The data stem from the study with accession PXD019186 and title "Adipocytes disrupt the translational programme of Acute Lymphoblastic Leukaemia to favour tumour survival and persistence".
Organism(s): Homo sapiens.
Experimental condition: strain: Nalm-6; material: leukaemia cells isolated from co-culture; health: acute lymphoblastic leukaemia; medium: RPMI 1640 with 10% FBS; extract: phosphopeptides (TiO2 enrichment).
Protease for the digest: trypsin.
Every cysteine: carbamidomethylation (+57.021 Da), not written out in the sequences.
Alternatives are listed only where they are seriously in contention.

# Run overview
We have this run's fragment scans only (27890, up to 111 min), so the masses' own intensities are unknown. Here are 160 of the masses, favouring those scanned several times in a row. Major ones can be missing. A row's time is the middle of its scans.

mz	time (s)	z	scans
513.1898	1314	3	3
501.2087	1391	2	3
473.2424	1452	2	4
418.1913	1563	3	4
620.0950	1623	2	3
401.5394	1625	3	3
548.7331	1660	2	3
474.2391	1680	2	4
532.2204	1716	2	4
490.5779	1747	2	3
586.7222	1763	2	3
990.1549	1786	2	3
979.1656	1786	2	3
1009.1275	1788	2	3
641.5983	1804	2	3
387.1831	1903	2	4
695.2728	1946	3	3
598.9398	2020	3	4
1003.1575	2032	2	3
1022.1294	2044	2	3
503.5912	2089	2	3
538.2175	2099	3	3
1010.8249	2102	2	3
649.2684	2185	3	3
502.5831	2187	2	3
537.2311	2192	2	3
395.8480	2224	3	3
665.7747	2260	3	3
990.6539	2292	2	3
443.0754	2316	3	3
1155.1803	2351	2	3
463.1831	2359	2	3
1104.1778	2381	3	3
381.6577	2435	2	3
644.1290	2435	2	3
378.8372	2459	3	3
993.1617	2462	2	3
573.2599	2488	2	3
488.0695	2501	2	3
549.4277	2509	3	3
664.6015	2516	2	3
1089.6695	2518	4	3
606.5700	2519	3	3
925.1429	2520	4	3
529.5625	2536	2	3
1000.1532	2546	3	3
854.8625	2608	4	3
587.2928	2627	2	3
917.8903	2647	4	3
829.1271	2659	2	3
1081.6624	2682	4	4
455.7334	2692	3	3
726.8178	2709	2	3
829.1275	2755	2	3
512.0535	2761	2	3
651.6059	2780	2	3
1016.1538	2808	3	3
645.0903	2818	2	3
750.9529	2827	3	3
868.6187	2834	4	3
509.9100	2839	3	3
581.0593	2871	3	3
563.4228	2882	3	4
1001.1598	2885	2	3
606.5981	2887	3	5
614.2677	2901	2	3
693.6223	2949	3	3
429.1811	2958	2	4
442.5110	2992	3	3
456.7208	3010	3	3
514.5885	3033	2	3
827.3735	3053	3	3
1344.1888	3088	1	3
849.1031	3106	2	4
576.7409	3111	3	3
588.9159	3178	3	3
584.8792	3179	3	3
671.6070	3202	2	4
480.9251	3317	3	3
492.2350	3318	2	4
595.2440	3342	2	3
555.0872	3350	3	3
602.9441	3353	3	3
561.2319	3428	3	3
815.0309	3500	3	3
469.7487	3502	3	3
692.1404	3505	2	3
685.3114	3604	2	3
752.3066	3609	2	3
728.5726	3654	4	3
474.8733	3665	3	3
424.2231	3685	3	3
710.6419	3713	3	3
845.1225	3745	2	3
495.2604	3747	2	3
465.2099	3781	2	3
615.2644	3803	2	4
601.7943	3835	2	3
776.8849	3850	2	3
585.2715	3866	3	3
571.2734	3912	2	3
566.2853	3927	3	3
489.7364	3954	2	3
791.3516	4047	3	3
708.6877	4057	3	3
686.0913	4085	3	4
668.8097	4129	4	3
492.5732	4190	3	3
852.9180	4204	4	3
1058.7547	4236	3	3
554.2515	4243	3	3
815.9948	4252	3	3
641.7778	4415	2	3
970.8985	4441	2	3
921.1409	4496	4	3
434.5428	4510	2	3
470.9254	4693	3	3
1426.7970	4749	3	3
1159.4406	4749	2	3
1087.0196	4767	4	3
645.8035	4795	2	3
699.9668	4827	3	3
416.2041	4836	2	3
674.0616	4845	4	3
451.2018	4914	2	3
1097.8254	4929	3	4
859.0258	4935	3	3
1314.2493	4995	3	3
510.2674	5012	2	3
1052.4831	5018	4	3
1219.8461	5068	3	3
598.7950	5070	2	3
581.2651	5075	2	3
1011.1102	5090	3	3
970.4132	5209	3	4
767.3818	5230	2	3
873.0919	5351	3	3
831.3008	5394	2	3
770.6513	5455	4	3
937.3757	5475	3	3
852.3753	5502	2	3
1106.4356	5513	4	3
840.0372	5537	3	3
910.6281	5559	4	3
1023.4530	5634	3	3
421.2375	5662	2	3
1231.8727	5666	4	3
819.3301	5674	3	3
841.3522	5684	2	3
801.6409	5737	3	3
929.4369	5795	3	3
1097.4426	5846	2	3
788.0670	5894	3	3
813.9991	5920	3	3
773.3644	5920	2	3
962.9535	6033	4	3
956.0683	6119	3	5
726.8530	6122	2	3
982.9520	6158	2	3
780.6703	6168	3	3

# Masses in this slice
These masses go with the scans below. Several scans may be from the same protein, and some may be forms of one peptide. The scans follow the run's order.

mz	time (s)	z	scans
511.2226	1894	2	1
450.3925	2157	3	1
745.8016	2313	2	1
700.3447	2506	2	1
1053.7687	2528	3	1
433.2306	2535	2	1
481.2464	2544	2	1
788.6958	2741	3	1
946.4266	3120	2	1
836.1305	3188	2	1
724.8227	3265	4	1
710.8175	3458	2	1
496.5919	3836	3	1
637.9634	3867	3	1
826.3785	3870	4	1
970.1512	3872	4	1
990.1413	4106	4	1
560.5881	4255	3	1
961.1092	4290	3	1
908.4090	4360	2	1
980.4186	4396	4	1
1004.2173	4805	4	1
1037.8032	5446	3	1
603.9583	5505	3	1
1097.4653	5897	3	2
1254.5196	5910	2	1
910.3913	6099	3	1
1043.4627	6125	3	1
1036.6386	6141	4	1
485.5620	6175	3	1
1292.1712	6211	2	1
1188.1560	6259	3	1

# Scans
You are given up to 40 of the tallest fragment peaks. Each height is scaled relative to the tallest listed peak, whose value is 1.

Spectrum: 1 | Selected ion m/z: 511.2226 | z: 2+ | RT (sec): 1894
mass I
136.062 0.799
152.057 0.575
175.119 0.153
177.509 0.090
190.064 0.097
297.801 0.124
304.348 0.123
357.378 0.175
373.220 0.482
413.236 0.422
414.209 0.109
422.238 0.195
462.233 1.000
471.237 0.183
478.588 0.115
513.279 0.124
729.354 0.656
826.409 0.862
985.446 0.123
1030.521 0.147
Candidates, best first: not identified

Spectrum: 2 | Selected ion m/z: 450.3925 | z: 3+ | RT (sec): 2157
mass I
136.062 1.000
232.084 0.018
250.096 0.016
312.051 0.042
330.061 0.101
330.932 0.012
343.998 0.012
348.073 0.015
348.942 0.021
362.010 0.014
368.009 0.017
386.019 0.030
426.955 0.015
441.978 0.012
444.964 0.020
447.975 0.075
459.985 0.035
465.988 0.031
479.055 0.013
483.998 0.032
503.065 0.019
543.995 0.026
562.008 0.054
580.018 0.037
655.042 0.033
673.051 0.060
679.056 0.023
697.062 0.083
Candidates, best first: unknown

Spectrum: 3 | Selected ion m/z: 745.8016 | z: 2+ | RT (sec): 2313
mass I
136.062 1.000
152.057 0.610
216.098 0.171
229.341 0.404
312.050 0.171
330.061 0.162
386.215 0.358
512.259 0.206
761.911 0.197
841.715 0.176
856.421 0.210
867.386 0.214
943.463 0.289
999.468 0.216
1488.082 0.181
Candidates, best first:
#1 TNSM[Oxidation]SSSGLGS[Phospho]PNR, 0.90
Assigned peaks:
386.215 y3
867.386 y8
216.098 b2
512.259 y5-H3PO4
856.421 y9-H3PO4
943.463 y10-H3PO4

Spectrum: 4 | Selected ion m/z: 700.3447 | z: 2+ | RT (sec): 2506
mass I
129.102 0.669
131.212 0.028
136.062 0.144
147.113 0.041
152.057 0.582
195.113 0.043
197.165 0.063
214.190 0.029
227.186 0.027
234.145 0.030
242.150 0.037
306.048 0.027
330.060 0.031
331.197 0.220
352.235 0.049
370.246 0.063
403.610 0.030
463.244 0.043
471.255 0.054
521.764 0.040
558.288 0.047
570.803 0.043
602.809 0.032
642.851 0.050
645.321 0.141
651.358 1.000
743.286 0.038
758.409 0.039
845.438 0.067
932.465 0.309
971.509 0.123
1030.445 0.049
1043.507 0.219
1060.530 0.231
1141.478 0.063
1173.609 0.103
Candidates, best first:
#1 KIQSSLSSAS[Phospho]PSK, 0.95
Assigned peaks:
147.113 y1
234.145 y2
331.197 y3
743.286 y7
1030.445 y10
370.246 b3
129.102 y1-H2O
471.255 y5-H3PO4
558.288 y6-H3PO4
645.321 y7-H3PO4
758.409 y8-H3PO4
845.438 y9-H3PO4
932.465 y10-H3PO4
1060.530 y11-H3PO4
1141.478 y11-NH3
1173.609 y12-H3PO4
352.235 b3-H2O
971.509 b10-H3PO4
214.190 a2
651.358 parent-H3PO4^2
242.150 int IQ

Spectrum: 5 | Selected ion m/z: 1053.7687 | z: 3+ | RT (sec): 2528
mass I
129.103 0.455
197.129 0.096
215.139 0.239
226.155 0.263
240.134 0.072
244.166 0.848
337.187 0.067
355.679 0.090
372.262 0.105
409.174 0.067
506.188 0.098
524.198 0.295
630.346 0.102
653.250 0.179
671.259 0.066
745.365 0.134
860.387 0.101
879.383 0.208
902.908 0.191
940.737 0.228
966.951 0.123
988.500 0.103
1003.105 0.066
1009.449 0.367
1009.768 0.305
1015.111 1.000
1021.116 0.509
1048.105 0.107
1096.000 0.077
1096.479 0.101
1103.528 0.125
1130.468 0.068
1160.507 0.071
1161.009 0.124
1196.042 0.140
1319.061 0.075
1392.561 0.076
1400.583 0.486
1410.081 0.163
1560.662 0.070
Candidates, best first: no confident match

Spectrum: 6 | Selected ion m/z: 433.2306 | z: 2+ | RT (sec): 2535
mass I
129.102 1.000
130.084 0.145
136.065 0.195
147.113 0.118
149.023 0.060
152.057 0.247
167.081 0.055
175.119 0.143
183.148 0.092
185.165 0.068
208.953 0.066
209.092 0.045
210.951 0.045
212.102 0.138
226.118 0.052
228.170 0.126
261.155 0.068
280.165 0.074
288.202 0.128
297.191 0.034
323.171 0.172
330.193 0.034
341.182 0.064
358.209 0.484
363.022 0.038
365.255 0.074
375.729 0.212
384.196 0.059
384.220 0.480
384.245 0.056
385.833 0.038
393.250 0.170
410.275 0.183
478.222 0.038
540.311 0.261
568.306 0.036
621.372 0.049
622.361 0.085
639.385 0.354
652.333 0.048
Candidates, best first:
#1 KVS[Phospho]LPNK, 0.99
Assigned peaks:
147.113 y1
261.155 y2
358.209 y3
228.170 b2
129.102 y1-H2O
130.084 y1-NH3
341.182 y3-NH3
540.311 y5-H3PO4
639.385 y6-H3PO4
297.191 b3-H3PO4
410.275 b4-H3PO4
621.372 b6-H3PO4
384.245 parent-H3PO4^2

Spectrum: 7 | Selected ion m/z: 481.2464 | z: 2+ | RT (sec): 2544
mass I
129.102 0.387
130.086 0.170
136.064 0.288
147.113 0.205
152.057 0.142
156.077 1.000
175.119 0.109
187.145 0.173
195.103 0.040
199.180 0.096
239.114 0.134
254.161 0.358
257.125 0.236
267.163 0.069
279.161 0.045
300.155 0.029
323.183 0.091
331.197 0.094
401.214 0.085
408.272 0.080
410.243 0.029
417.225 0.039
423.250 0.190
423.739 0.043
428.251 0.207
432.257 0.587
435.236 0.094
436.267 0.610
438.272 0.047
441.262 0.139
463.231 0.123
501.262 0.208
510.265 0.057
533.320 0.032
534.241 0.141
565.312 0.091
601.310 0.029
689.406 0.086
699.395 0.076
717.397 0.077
Candidates, best first:
#1 RPS[Phospho]LPPSK, 0.99
Assigned peaks:
147.113 y1
331.197 y3
428.251 y4
254.161 b2
534.241 b4
129.102 y1-H2O
130.086 y1-NH3
410.243 y4-H2O
323.183 b3-H3PO4
436.267 b4-H3PO4
533.320 b5-H3PO4
267.163 b5-H3PO4^2
717.397 b7-H3PO4
432.257 parent-H3PO4^2

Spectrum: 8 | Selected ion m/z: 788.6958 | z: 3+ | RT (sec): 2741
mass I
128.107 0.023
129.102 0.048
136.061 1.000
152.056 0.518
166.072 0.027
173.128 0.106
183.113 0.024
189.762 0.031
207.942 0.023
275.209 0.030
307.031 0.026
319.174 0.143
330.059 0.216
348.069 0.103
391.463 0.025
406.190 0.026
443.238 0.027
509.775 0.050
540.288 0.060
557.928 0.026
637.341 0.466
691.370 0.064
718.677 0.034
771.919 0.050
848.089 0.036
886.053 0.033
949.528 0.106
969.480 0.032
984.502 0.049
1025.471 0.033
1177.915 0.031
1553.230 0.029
Candidates, best first:
#1 VTENGGS[Phospho]PQGIKS[Phospho]PSKPPGPNR, 0.35
#2 VT[Phospho]ENGGSPQGIKS[Phospho]PSKPPGPNR, 0.25
#3 anything else, 0.40
Assigned peaks under the best match:
443.238 y4
540.288 y5
637.341 y6
319.174 y6^2
949.528 y9
509.775 y10-H3PO4^2
183.113 b2-H2O
173.128 a2

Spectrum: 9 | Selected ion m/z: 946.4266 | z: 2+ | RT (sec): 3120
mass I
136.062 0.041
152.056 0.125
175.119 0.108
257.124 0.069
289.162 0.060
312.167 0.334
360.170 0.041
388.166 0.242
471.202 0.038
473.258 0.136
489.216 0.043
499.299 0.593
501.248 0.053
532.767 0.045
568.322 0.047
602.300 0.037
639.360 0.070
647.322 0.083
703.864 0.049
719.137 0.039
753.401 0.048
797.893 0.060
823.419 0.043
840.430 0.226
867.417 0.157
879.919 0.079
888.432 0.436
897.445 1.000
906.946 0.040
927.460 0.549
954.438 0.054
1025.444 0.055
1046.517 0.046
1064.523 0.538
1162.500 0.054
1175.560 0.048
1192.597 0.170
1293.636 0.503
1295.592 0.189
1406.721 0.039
Candidates, best first:
#1 AGAGMITQHSSNAS[Phospho]PINR, 0.99
Assigned peaks:
175.119 y1
289.162 y2
499.299 y4
1025.444 y9
1162.500 y10
257.124 b4
388.166 b5
501.248 b6
602.300 b7
867.417 b9
954.438 b10
568.322 y5-H3PO4
639.360 y6-H3PO4
753.401 y7-H3PO4
840.430 y8-H3PO4
927.460 y9-H3PO4
1064.523 y10-H3PO4
532.767 y10-H3PO4^2
1192.597 y11-H3PO4
1293.636 y12-H3PO4
647.322 y12-H3PO4^2
1406.721 y13-H3PO4
703.864 y13-H3PO4^2
797.893 y15-H3PO4^2
1295.592 b14-H3PO4
360.170 a5
897.445 parent-H3PO4^2

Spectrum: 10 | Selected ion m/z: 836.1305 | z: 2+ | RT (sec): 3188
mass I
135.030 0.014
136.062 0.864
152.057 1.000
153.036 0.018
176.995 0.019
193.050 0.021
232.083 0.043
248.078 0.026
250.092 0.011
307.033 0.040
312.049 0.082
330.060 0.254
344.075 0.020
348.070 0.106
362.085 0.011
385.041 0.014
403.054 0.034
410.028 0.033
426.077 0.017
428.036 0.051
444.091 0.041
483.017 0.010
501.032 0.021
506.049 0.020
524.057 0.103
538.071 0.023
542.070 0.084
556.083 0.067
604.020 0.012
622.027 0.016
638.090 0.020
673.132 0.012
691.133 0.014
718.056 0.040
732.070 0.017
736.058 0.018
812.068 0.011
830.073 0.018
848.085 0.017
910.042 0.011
Candidates, best first: not identified

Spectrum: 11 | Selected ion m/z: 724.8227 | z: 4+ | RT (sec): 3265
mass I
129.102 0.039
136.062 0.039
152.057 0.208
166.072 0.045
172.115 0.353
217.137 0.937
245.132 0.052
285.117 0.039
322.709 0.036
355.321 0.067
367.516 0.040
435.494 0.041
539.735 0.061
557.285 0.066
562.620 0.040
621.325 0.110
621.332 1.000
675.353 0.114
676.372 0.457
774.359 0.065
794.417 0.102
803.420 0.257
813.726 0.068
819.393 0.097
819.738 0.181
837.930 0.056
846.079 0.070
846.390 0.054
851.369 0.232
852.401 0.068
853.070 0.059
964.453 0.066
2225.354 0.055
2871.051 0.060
Candidates, best first:
#1 MITNSLNHDS[Phospho]PPST[Phospho]PPRRPDTSTSK, 0.30
#2 MITNSLNHDS[Phospho]PPS[Phospho]TPPRRPDTSTSK, 0.10
#3 MITNS[Phospho]LNHDSPPST[Phospho]PPRRPDTSTSK, 0.10
#4 MIT[Phospho]NSLNHDSPPST[Phospho]PPRRPDTSTSK, 0.05
#5 anything else, 0.45
Assigned peaks under the best match:
621.332 y11^2
852.401 y15^2
245.132 b2
129.102 y1-H2O
803.420 y15-H3PO4^2
217.137 a2

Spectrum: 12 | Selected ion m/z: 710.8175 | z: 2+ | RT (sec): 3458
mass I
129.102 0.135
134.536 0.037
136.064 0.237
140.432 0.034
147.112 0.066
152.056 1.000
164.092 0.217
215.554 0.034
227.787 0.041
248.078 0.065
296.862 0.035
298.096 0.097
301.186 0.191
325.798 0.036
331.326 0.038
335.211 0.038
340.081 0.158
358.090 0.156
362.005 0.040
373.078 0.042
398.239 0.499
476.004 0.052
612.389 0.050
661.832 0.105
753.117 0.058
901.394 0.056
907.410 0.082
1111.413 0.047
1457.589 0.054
Candidates, best first:
#1 HCGLS[Phospho]LSSTPPGK, 0.30
#2 HCGLSLSST[Phospho]PPGK, 0.25
#3 HCGLSLS[Phospho]STPPGK, 0.20
#4 HCGLSLSS[Phospho]TPPGK, 0.15
Assigned peaks under the best match:
147.112 y1
301.186 y3
398.239 y4
298.096 b2
129.102 y1-H2O
661.832 parent-H3PO4^2

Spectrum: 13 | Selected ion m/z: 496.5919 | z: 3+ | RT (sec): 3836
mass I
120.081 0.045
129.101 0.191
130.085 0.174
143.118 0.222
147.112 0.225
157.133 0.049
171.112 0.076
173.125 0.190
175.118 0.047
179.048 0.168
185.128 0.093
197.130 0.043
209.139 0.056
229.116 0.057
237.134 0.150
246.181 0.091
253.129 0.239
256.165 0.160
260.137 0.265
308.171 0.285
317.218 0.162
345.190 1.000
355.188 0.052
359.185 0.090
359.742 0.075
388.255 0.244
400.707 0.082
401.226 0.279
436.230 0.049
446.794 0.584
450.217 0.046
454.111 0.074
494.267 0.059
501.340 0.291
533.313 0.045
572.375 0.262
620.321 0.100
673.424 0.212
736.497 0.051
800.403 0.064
Candidates, best first:
#1 AVHVSGS[Phospho]PTALAAVK, 0.95
Assigned peaks:
147.112 y1
246.181 y2
317.218 y3
388.255 y4
501.340 y5
572.375 y6
673.424 y7
171.112 b2
308.171 b3
494.267 b5
129.101 y1-H2O
130.085 y1-NH3
359.185 b8-H3PO4^2
143.118 a2
256.165 int ALA

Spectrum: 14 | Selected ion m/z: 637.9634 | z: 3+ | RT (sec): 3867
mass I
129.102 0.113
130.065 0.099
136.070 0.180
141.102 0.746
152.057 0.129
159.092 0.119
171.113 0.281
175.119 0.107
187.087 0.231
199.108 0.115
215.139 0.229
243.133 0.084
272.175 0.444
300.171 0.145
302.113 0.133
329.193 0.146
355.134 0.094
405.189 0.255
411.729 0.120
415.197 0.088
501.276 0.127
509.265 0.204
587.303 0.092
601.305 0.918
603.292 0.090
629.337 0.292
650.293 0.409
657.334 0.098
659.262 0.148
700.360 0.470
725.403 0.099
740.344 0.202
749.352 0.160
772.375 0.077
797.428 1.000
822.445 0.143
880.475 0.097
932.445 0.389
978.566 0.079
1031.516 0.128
Candidates, best first:
#1 IWDPTPSHT[Phospho]PAGAATPGR, 0.98
Assigned peaks:
175.119 y1
329.193 y3
501.276 y5
629.337 y7
797.428 y9
650.293 y13^2
749.352 y15^2
300.171 b2
415.197 b3
509.265 y11-H3PO4^2
601.305 y13-H3PO4^2
740.344 y15-H2O^2
272.175 a2
171.113 int PT-CO
199.108 int PT
302.113 int WD
159.092 imm(W)

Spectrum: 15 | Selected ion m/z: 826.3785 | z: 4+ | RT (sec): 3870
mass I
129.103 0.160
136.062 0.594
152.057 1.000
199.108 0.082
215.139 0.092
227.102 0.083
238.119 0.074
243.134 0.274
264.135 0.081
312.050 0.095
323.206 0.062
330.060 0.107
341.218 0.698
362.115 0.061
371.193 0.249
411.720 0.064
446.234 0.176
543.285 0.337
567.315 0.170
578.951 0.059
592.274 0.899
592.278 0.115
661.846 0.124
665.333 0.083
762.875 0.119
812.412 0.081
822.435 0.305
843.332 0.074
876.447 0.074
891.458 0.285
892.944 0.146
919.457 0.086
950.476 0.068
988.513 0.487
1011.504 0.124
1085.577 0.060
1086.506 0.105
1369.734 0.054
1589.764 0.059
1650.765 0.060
Candidates, best first:
#1 LEQPEEDKYSKPTAPAPS[Phospho]APPS[Phospho]PSAPEPPK, 0.60
#2 LEQPEEDKYS[Phospho]KPTAPAPSAPPS[Phospho]PSAPEPPK, 0.15
#3 LEQPEEDKYSKPT[Phospho]APAPSAPPS[Phospho]PSAPEPPK, 0.10
Assigned peaks under the best match:
341.218 y3
567.315 y5
822.435 y8
411.720 y8^2
592.274 y11^2
243.134 b2
371.193 b3
892.944 b16^2
129.103 y1-H2O
323.206 y3-H2O
891.458 y9-H3PO4
446.234 y9-H3PO4^2
988.513 y10-H3PO4
1085.577 y11-H3PO4
543.285 y11-H3PO4^2
1011.504 b19-H3PO4^2
215.139 a2
199.108 int PT
227.102 int PE

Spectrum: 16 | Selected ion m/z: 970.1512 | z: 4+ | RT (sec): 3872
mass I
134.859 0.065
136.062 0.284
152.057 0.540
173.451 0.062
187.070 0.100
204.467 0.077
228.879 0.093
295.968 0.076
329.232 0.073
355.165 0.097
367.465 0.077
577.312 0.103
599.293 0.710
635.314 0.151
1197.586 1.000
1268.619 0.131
Candidates, best first:
#1 GEEDSENESTHSGNNAVS[Phospho]ENEAELAPNASNHMAVTR, 0.15
#2 GEEDSENES[Phospho]THSGNNAVSENEAELAPNASNHMAVTR, 0.10
#3 GEEDSENESTHS[Phospho]GNNAVSENEAELAPNASNHMAVTR, 0.10
#4 GEEDS[Phospho]ENESTHSGNNAVSENEAELAPNASNHMAVTR, 0.10
#5 anything else, 0.55
Assigned peaks under the best match:
577.312 y5
1197.586 y11
599.293 y11^2
1268.619 y12
187.070 b2

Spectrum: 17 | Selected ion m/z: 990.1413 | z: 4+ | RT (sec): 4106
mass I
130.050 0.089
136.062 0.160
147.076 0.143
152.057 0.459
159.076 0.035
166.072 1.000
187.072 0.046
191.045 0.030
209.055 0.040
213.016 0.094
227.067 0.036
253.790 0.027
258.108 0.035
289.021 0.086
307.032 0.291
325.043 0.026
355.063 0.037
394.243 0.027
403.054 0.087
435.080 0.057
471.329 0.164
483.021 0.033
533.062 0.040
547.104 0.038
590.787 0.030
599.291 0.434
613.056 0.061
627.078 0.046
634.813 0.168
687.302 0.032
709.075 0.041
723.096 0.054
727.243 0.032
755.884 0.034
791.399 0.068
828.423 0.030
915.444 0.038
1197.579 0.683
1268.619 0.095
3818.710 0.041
Candidates, best first:
#1 GEEDS[Phospho]ENESTHSGNNAVS[Phospho]ENEAELAPNASNHMAVTR, 0.10
#2 GEEDSENES[Phospho]THSGNNAVS[Phospho]ENEAELAPNASNHMAVTR, 0.10
#3 GEEDSENESTHS[Phospho]GNNAVS[Phospho]ENEAELAPNASNHMAVTR, 0.10
#4 GEEDS[Phospho]ENESTHS[Phospho]GNNAVSENEAELAPNASNHMAVTR, 0.05
#5 anything else, 0.65
Assigned peaks under the best match:
828.423 y7
915.444 y8
1197.579 y11
599.291 y11^2
1268.619 y12
634.813 y12^2
755.884 y14^2
791.399 y15^2
187.072 b2
590.787 y11-NH3^2
159.076 a2

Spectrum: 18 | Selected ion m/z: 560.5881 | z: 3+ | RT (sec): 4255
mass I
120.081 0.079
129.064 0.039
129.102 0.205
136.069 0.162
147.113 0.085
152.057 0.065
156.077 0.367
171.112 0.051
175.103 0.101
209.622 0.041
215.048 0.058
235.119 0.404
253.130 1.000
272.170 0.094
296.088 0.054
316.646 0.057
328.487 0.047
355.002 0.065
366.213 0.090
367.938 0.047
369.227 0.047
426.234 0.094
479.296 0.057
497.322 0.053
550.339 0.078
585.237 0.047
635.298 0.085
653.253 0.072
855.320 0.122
Candidates, best first:
#1 KDS[Phospho]LESDSSTAIIPH, 0.90
#2 KDSLES[Phospho]DSSTAIIPH, 0.05
Assigned peaks under the best match:
156.077 y1
253.130 y2
366.213 y3
479.296 y4
550.339 y5
653.253 b5
855.320 b7
235.119 y2-H2O
426.234 b4-H3PO4

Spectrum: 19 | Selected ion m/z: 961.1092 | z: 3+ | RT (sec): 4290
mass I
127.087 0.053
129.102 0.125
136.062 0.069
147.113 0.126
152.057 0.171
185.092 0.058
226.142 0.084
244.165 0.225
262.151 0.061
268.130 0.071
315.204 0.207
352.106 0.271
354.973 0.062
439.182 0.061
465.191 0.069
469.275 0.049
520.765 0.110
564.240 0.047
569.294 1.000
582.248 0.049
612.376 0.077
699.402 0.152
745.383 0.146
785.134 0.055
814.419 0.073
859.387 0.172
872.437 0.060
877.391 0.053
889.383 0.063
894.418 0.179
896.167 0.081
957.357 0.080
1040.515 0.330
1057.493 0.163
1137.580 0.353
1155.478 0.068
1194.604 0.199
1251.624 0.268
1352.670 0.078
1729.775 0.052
Candidates, best first:
#1 AGPEGTS[Phospho]PPTPTPSTATGGPPEDSPTVAPK, 0.55
#2 AGPEGTSPPT[Phospho]PTPSTATGGPPEDSPTVAPK, 0.15
#3 AGPEGT[Phospho]SPPTPTPSTATGGPPEDSPTVAPK, 0.10
#4 AGPEGTSPPTPT[Phospho]PSTATGGPPEDSPTVAPK, 0.05
#5 anything else, 0.15
Assigned peaks under the best match:
147.113 y1
244.165 y2
315.204 y3
612.376 y6
699.402 y7
814.419 y8
1040.515 y10
520.765 y10^2
1137.580 y11
569.294 y11^2
1194.604 y12
1251.624 y13
1352.670 y14
129.102 y1-H2O
582.248 b7-H3PO4
957.357 b10-H2O
1155.478 b12-H2O
185.092 int PS
439.182 int PPED

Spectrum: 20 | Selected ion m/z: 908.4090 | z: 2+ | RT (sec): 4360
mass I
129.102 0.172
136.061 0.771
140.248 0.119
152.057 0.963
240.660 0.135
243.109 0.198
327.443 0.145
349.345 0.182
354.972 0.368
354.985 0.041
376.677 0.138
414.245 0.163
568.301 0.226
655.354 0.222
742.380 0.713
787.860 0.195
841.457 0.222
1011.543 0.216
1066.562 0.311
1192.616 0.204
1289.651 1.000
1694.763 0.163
Candidates, best first:
#1 AGNWPGS[Phospho]PQVSGPSPAAR, 0.99
Assigned peaks:
414.245 y4
655.354 y7
742.380 y8
841.457 y9
1066.562 y11
243.109 b3
568.301 y12-H3PO4^2
1192.616 y13-H3PO4
1289.651 y14-H3PO4

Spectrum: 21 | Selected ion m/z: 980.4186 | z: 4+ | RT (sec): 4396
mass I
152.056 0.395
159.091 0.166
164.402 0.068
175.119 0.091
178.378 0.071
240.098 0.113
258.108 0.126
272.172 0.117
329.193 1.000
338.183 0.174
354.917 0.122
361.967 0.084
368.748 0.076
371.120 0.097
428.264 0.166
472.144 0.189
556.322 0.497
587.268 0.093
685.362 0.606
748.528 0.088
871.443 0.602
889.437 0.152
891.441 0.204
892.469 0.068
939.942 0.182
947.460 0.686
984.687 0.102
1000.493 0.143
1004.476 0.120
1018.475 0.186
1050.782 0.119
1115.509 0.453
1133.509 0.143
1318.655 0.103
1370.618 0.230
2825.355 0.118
Candidates, best first:
#1 LT[Phospho]ISN[Deamidated]GPKNHSVNEEEQEEQGEGSEDEWEQVGPR, 0.55
#2 LT[Phospho]ISNGPKNHSVN[Deamidated]EEEQEEQGEGSEDEWEQVGPR, 0.10
#3 LT[Phospho]ISNGPKN[Deamidated]HSVNEEEQEEQGEGSEDEWEQVGPR, 0.10
#4 anything else, 0.25
Assigned peaks under the best match:
175.119 y1
272.172 y2
329.193 y3
428.264 y4
556.322 y5
685.362 y6
871.443 y7
1000.493 y8
1115.509 y9
240.098 int EQ-H2O
258.108 int EQ
159.091 imm(W)

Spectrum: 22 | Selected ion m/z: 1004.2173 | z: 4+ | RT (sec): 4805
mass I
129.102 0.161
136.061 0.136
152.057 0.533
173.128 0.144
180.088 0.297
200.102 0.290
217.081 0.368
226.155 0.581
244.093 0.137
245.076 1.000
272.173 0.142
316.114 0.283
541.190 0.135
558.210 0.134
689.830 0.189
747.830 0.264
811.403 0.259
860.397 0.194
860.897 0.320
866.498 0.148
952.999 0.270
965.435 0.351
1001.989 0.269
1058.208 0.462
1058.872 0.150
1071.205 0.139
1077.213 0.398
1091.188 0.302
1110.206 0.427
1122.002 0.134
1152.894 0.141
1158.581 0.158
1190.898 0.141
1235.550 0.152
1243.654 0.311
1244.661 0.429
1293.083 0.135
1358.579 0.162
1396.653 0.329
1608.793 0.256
Candidates, best first:
#1 DEAQNEGPATESEAPLKEDGLLPKPLS[Phospho]SGGEEEEKPR, 0.30
#2 DEAQNEGPATESEAPLKEDGLLPKPLSS[Phospho]GGEEEEKPR, 0.30
#3 anything else, 0.40
Assigned peaks under the best match:
272.173 y2
747.830 y13^2
860.397 y15^2
1001.989 y18^2
1152.894 y32^3
1190.898 y33^3
245.076 b2
316.114 b3
558.210 b5
1396.653 y13-H3PO4
811.403 y15-H3PO4^2
952.999 y18-H3PO4^2
541.190 b5-NH3
217.081 a2
244.093 int GGE
860.897 y15^2 M+1

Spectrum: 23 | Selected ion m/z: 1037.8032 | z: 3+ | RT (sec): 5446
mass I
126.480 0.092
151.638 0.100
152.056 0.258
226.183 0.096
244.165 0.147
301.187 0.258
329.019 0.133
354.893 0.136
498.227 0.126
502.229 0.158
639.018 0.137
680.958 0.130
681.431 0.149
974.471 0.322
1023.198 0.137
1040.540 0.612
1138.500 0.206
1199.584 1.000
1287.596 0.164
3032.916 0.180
Candidates, best first:
#1 S[Phospho]NSGLGGEVSGVM[Oxidation]SKPNVDPQPWFQDGPK via the M+1 peak, 0.25
#2 SNS[Phospho]GLGGEVSGVM[Oxidation]SKPNVDPQPWFQDGPK via the M+1 peak, 0.15
#3 SNSGLGGEVSGVM[Oxidation]S[Phospho]KPNVDPQPWFQDGPK via the M+1 peak, 0.10
#4 SNSGLGGEVS[Phospho]GVM[Oxidation]SKPNVDPQPWFQDGPK via the M+1 peak, 0.10
#5 anything else, 0.40
Assigned peaks under the best match:
244.165 y2
301.187 y3
974.471 y8
1199.584 y10
498.227 b6-H3PO4

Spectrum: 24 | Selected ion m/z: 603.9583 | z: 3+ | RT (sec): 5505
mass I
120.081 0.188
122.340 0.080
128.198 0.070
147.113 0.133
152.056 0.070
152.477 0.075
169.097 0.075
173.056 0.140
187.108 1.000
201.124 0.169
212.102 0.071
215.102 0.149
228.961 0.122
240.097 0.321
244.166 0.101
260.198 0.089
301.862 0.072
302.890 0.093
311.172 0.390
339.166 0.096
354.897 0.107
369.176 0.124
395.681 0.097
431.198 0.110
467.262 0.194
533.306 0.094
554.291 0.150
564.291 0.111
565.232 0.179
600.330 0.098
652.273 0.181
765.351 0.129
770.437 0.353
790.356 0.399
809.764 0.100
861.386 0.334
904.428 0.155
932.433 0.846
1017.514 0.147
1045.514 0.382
Candidates, best first:
#1 RPMEFEAALLSPGS[Phospho]PK, 0.98
Assigned peaks:
147.113 y1
244.166 y2
565.232 y5
652.273 y6
765.351 y7
790.356 b6
395.681 b6^2
861.386 b7
431.198 b7^2
932.433 b8
1045.514 b9
467.262 y5-H3PO4
554.291 y6-H3PO4
904.428 a8
1017.514 a9
201.124 int LS
120.081 imm(F)

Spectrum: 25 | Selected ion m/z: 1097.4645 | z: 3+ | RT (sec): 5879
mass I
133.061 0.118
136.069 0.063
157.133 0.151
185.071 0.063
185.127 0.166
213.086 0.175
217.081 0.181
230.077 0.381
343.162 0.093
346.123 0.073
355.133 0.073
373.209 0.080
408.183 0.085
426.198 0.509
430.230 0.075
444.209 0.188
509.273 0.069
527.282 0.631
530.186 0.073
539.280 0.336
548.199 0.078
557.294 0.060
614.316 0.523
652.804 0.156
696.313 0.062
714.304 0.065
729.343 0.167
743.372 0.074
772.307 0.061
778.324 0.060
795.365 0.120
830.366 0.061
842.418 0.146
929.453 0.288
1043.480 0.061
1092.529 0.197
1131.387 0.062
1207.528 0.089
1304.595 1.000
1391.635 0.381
Candidates, best first:
#1 ALSEEMADTLEEGSAS[Phospho]PTSPDYSLDSPGPEK, 0.45
#2 ALS[Phospho]EEMADTLEEGSASPTSPDYSLDSPGPEK, 0.25
#3 ALSEEMADTLEEGS[Phospho]ASPTSPDYSLDSPGPEK, 0.10
#4 ALSEEMADT[Phospho]LEEGSASPTSPDYSLDSPGPEK, 0.10
Assigned peaks under the best match:
373.209 y3
430.230 y4
527.282 y5
614.316 y6
729.343 y7
842.418 y8
929.453 y9
1092.529 y10
1207.528 y11
1304.595 y12
652.804 y12^2
1391.635 y13
696.313 y13^2
795.365 y15^2
185.127 b2
509.273 y5-H2O
714.304 b7-H2O
1043.480 b10-H2O
157.133 a2
213.086 int PD
217.081 int SE
346.123 int SEE
Probably co-isolated: DNLTLWTSDQQDDDGGEGNN, 2+, precursor 1097.44. Ions: y1 133.061, b2 230.077, b3 343.162, b4 444.209, b5 557.294, b6 743.372

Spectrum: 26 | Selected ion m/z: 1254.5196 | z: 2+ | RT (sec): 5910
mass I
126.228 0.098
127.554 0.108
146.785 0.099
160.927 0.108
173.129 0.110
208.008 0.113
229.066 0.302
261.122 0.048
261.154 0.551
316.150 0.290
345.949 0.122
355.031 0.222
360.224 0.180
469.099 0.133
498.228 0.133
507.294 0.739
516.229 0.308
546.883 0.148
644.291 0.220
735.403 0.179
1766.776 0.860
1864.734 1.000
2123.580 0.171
Candidates, best first:
#1 SLDAEQPDYDLDS[Phospho]EDEVFVNK, 0.90
Assigned peaks:
261.154 y2
360.224 y3
507.294 y4
735.403 y6
1864.734 y15
316.150 b3
516.229 b5
644.291 b6
1766.776 y15-H3PO4
498.228 b5-H2O
173.129 a2

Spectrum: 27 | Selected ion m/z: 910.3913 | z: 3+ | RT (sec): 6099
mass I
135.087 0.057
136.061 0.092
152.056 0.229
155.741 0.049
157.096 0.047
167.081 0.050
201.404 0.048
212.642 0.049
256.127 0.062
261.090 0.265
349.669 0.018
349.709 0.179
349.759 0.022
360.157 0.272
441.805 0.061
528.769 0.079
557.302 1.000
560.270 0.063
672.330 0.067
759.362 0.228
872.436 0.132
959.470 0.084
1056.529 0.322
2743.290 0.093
Candidates, best first:
#1 MEVLSPAS[Phospho]PGGLS[Phospho]DGNPSLSDPSTPR via the M+1 peak, 0.65
#2 MEVLS[Phospho]PAS[Phospho]PGGLSDGNPSLSDPSTPR via the M+1 peak, 0.20
#3 MEVLS[Phospho]PASPGGLS[Phospho]DGNPSLSDPSTPR via the M+1 peak, 0.05
Assigned peaks under the best match:
557.302 y5
672.330 y6
759.362 y7
872.436 y8
959.470 y9
1056.529 y10
528.769 y10^2
261.090 b2
360.157 b3
560.270 b5
256.127 int SPA

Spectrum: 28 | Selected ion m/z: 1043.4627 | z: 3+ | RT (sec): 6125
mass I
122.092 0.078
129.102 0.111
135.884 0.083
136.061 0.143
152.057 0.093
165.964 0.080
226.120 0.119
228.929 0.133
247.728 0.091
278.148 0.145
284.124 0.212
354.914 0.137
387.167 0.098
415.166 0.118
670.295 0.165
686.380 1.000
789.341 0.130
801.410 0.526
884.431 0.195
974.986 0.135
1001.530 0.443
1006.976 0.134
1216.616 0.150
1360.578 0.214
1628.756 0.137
Candidates, best first:
#1 DPAMSSVTLT[Phospho]PPTS[Phospho]PEEVQTVDPQSVQK, 0.35
#2 DPAMSSVTLTPPT[Phospho]S[Phospho]PEEVQTVDPQSVQK, 0.05
#3 DPAMSSVTLT[Phospho]PPT[Phospho]SPEEVQTVDPQSVQK, 0.05
#4 anything else, 0.55
Assigned peaks under the best match:
686.380 y6
801.410 y7
1001.530 y9
284.124 b3
415.166 b4
789.341 b8
129.102 y1-H2O
670.295 b7-H2O
884.431 b9-H2O
1360.578 b13-H2O
387.167 a4
226.120 int PQ

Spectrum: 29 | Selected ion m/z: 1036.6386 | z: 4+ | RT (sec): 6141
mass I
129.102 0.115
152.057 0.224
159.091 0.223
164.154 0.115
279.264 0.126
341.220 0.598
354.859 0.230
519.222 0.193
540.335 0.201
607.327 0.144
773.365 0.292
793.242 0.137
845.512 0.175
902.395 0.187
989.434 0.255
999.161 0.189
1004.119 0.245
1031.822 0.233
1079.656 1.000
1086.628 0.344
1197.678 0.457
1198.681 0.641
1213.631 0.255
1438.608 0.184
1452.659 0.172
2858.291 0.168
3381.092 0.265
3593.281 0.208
Candidates, best first:
#1 GEGTHS[Phospho]EEEGFAMDEEDS[Phospho]DGELNTWELSEGTNCPPK, 0.15
#2 GEGTHS[Phospho]EEEGFAMDEEDSDGELNT[Phospho]WELSEGTNCPPK, 0.10
#3 GEGT[Phospho]HSEEEGFAMDEEDS[Phospho]DGELNTWELSEGTNCPPK, 0.10
#4 GEGT[Phospho]HS[Phospho]EEEGFAMDEEDSDGELNTWELSEGTNCPPK, 0.10
#5 anything else, 0.55
Assigned peaks under the best match:
341.220 y3
773.365 y7
902.395 y8
989.434 y9
129.102 y1-H2O
159.091 imm(W)

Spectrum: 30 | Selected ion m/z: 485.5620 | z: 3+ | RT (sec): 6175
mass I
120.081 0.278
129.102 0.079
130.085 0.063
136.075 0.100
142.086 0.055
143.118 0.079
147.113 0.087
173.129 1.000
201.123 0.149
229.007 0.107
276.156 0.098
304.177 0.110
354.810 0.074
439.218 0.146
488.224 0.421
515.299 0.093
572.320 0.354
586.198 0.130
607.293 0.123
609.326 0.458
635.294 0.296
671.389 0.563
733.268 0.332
Candidates, best first:
#1 RFS[Phospho]DFLGLYEK, 0.99
Assigned peaks:
147.113 y1
276.156 y2
439.218 y3
609.326 y5
304.177 b2
586.198 b4
733.268 b5
129.102 y1-H2O
130.085 y1-NH3
488.224 b4-H3PO4
635.294 b5-H3PO4
120.081 imm(F)
136.075 imm(Y)

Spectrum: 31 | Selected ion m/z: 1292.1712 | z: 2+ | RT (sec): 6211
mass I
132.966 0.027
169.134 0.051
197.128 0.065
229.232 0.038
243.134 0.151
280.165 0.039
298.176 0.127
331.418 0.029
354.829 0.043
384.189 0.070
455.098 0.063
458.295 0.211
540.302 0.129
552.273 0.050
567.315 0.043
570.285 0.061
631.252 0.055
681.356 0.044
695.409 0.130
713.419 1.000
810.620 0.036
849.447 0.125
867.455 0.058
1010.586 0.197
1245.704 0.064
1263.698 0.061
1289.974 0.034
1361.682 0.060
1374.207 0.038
Candidates, best first:
#1 IEIPVTPTGQSVPSS[Phospho]PSIPGTPTLK, 0.50
#2 IEIPVTPTGQSVPS[Phospho]SPSIPGTPTLK, 0.10
#3 anything else, 0.40
Assigned peaks under the best match:
458.295 y4
713.419 y7
1010.586 y10
1361.682 y13
243.134 b2
695.409 y7-H2O
1263.698 y13-H3PO4
169.134 int PV-CO
197.128 int PV
280.165 int PVT-H2O
298.176 int PVT
384.189 int PTGQ
567.315 int PGTPTL
570.285 int PTGQSV

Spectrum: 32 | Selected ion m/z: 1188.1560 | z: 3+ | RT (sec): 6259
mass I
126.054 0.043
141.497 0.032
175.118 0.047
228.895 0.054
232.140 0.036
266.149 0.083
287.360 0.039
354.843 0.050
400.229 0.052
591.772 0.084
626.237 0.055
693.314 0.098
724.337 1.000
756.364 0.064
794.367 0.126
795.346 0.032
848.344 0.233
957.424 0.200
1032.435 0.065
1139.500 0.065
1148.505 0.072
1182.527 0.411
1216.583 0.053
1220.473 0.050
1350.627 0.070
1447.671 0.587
Candidates, best first:
#1 [Gln->pyro-Glu]-QASTGSELCS[Phospho]PSPGSGSFGEEPPAPQYTGPFCGR, 0.20
#2 [Gln->pyro-Glu]-QASTGSELCSPS[Phospho]PGSGSFGEEPPAPQYTGPFCGR, 0.20
#3 anything else, 0.60
Assigned peaks under the best match:
175.118 y1
232.140 y2
693.314 y6
794.367 y7
957.424 y8
1182.527 y10
591.772 y10^2
1350.627 y12
1447.671 y13
724.337 y13^2
1139.500 y22-NH3^2
626.237 b7-H2O
266.149 int PPA

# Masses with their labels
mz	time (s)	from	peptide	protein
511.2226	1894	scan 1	not assigned	-
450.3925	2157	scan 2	not assigned	-
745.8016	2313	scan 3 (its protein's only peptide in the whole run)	TNSM[Oxidation]SSSGLGS[Phospho]PNR	CNOT2 (rests on one peptide)
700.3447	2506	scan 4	KIQSSLSSAS[Phospho]PSK	OBI1
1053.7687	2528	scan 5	not assigned	-
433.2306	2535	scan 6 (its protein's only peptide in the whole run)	KVS[Phospho]LPNK	ANKRD30B (rests on one peptide)
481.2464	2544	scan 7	RPS[Phospho]LPPSK	ZC3H14
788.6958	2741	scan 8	VTENGGS[Phospho]PQGIKS[Phospho]PSKPPGPNR (only a guess)	RREB1, if the peptide is right
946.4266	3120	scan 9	AGAGMITQHSSNAS[Phospho]PINR	SLTM
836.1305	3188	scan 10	not assigned	-
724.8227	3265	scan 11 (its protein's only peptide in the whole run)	MITNSLNHDS[Phospho]PPST[Phospho]PPRRPDTSTSK (only a guess)	C19orf47, if the peptide is right (rests on one peptide)
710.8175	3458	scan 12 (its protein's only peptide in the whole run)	HCGLS[Phospho]LSSTPPGK (site uncertain)	CENPU (rests on one peptide)
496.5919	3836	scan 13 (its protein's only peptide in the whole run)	AVHVSGS[Phospho]PTALAAVK	QRICH1 (rests on one peptide)
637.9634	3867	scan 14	IWDPTPSHT[Phospho]PAGAATPGR	SF3B1
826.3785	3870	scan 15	LEQPEEDKYSKPTAPAPS[Phospho]APPS[Phospho]PSAPEPPK (site uncertain)	MLLT6
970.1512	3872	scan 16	GEEDSENESTHSGNNAVS[Phospho]ENEAELAPNASNHMAVTR (only a guess)	RREB1, if the peptide is right
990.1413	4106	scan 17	GEEDS[Phospho]ENESTHSGNNAVS[Phospho]ENEAELAPNASNHMAVTR (only a guess)	RREB1, if the peptide is right
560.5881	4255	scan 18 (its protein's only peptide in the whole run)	KDS[Phospho]LESDSSTAIIPH (site uncertain)	SUFU (rests on one peptide)
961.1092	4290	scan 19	AGPEGTS[Phospho]PPTPTPSTATGGPPEDSPTVAPK (site uncertain)	KMT2B
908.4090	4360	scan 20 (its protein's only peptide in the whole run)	AGNWPGS[Phospho]PQVSGPSPAAR	MED14 (rests on one peptide)
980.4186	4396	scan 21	LT[Phospho]ISN[Deamidated]GPKNHSVNEEEQEEQGEGSEDEWEQVGPR (uncertain)	USP10, if the peptide is right
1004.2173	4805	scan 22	DEAQNEGPATESEAPLKEDGLLPKPLS[Phospho]SGGEEEEKPR (only a guess)	CCAR2, if the peptide is right
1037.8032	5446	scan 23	S[Phospho]NSGLGGEVSGVM[Oxidation]SKPNVDPQPWFQDGPK via the M+1 peak (only a guess)	LIMD1, if the peptide is right
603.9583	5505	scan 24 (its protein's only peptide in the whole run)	RPMEFEAALLSPGS[Phospho]PK	AKIRIN1 (rests on one peptide)
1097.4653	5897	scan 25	ALSEEMADTLEEGSAS[Phospho]PTSPDYSLDSPGPEK (site uncertain)	SASH3
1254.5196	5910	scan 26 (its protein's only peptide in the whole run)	SLDAEQPDYDLDS[Phospho]EDEVFVNK	EPC1 (rests on one peptide)
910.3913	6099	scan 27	MEVLSPAS[Phospho]PGGLS[Phospho]DGNPSLSDPSTPR via the M+1 peak (site uncertain)	MSANTD2
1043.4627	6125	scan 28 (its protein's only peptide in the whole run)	DPAMSSVTLT[Phospho]PPTS[Phospho]PEEVQTVDPQSVQK (only a guess)	MED13, if the peptide is right (rests on one peptide)
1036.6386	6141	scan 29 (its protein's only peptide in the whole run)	GEGTHS[Phospho]EEEGFAMDEEDS[Phospho]DGELNTWELSEGTNCPPK (only a guess)	COPRS, if the peptide is right (rests on one peptide)
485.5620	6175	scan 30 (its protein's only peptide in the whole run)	RFS[Phospho]DFLGLYEK	SNX1 (rests on one peptide)
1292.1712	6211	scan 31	IEIPVTPTGQSVPSS[Phospho]PSIPGTPTLK (uncertain)	PCIF1, if the peptide is right
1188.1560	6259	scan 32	[Gln->pyro-Glu]-QASTGSELCS[Phospho]PSPGSGSFGEEPPAPQYTGPFCGR (only a guess)	SASH3, if the peptide is right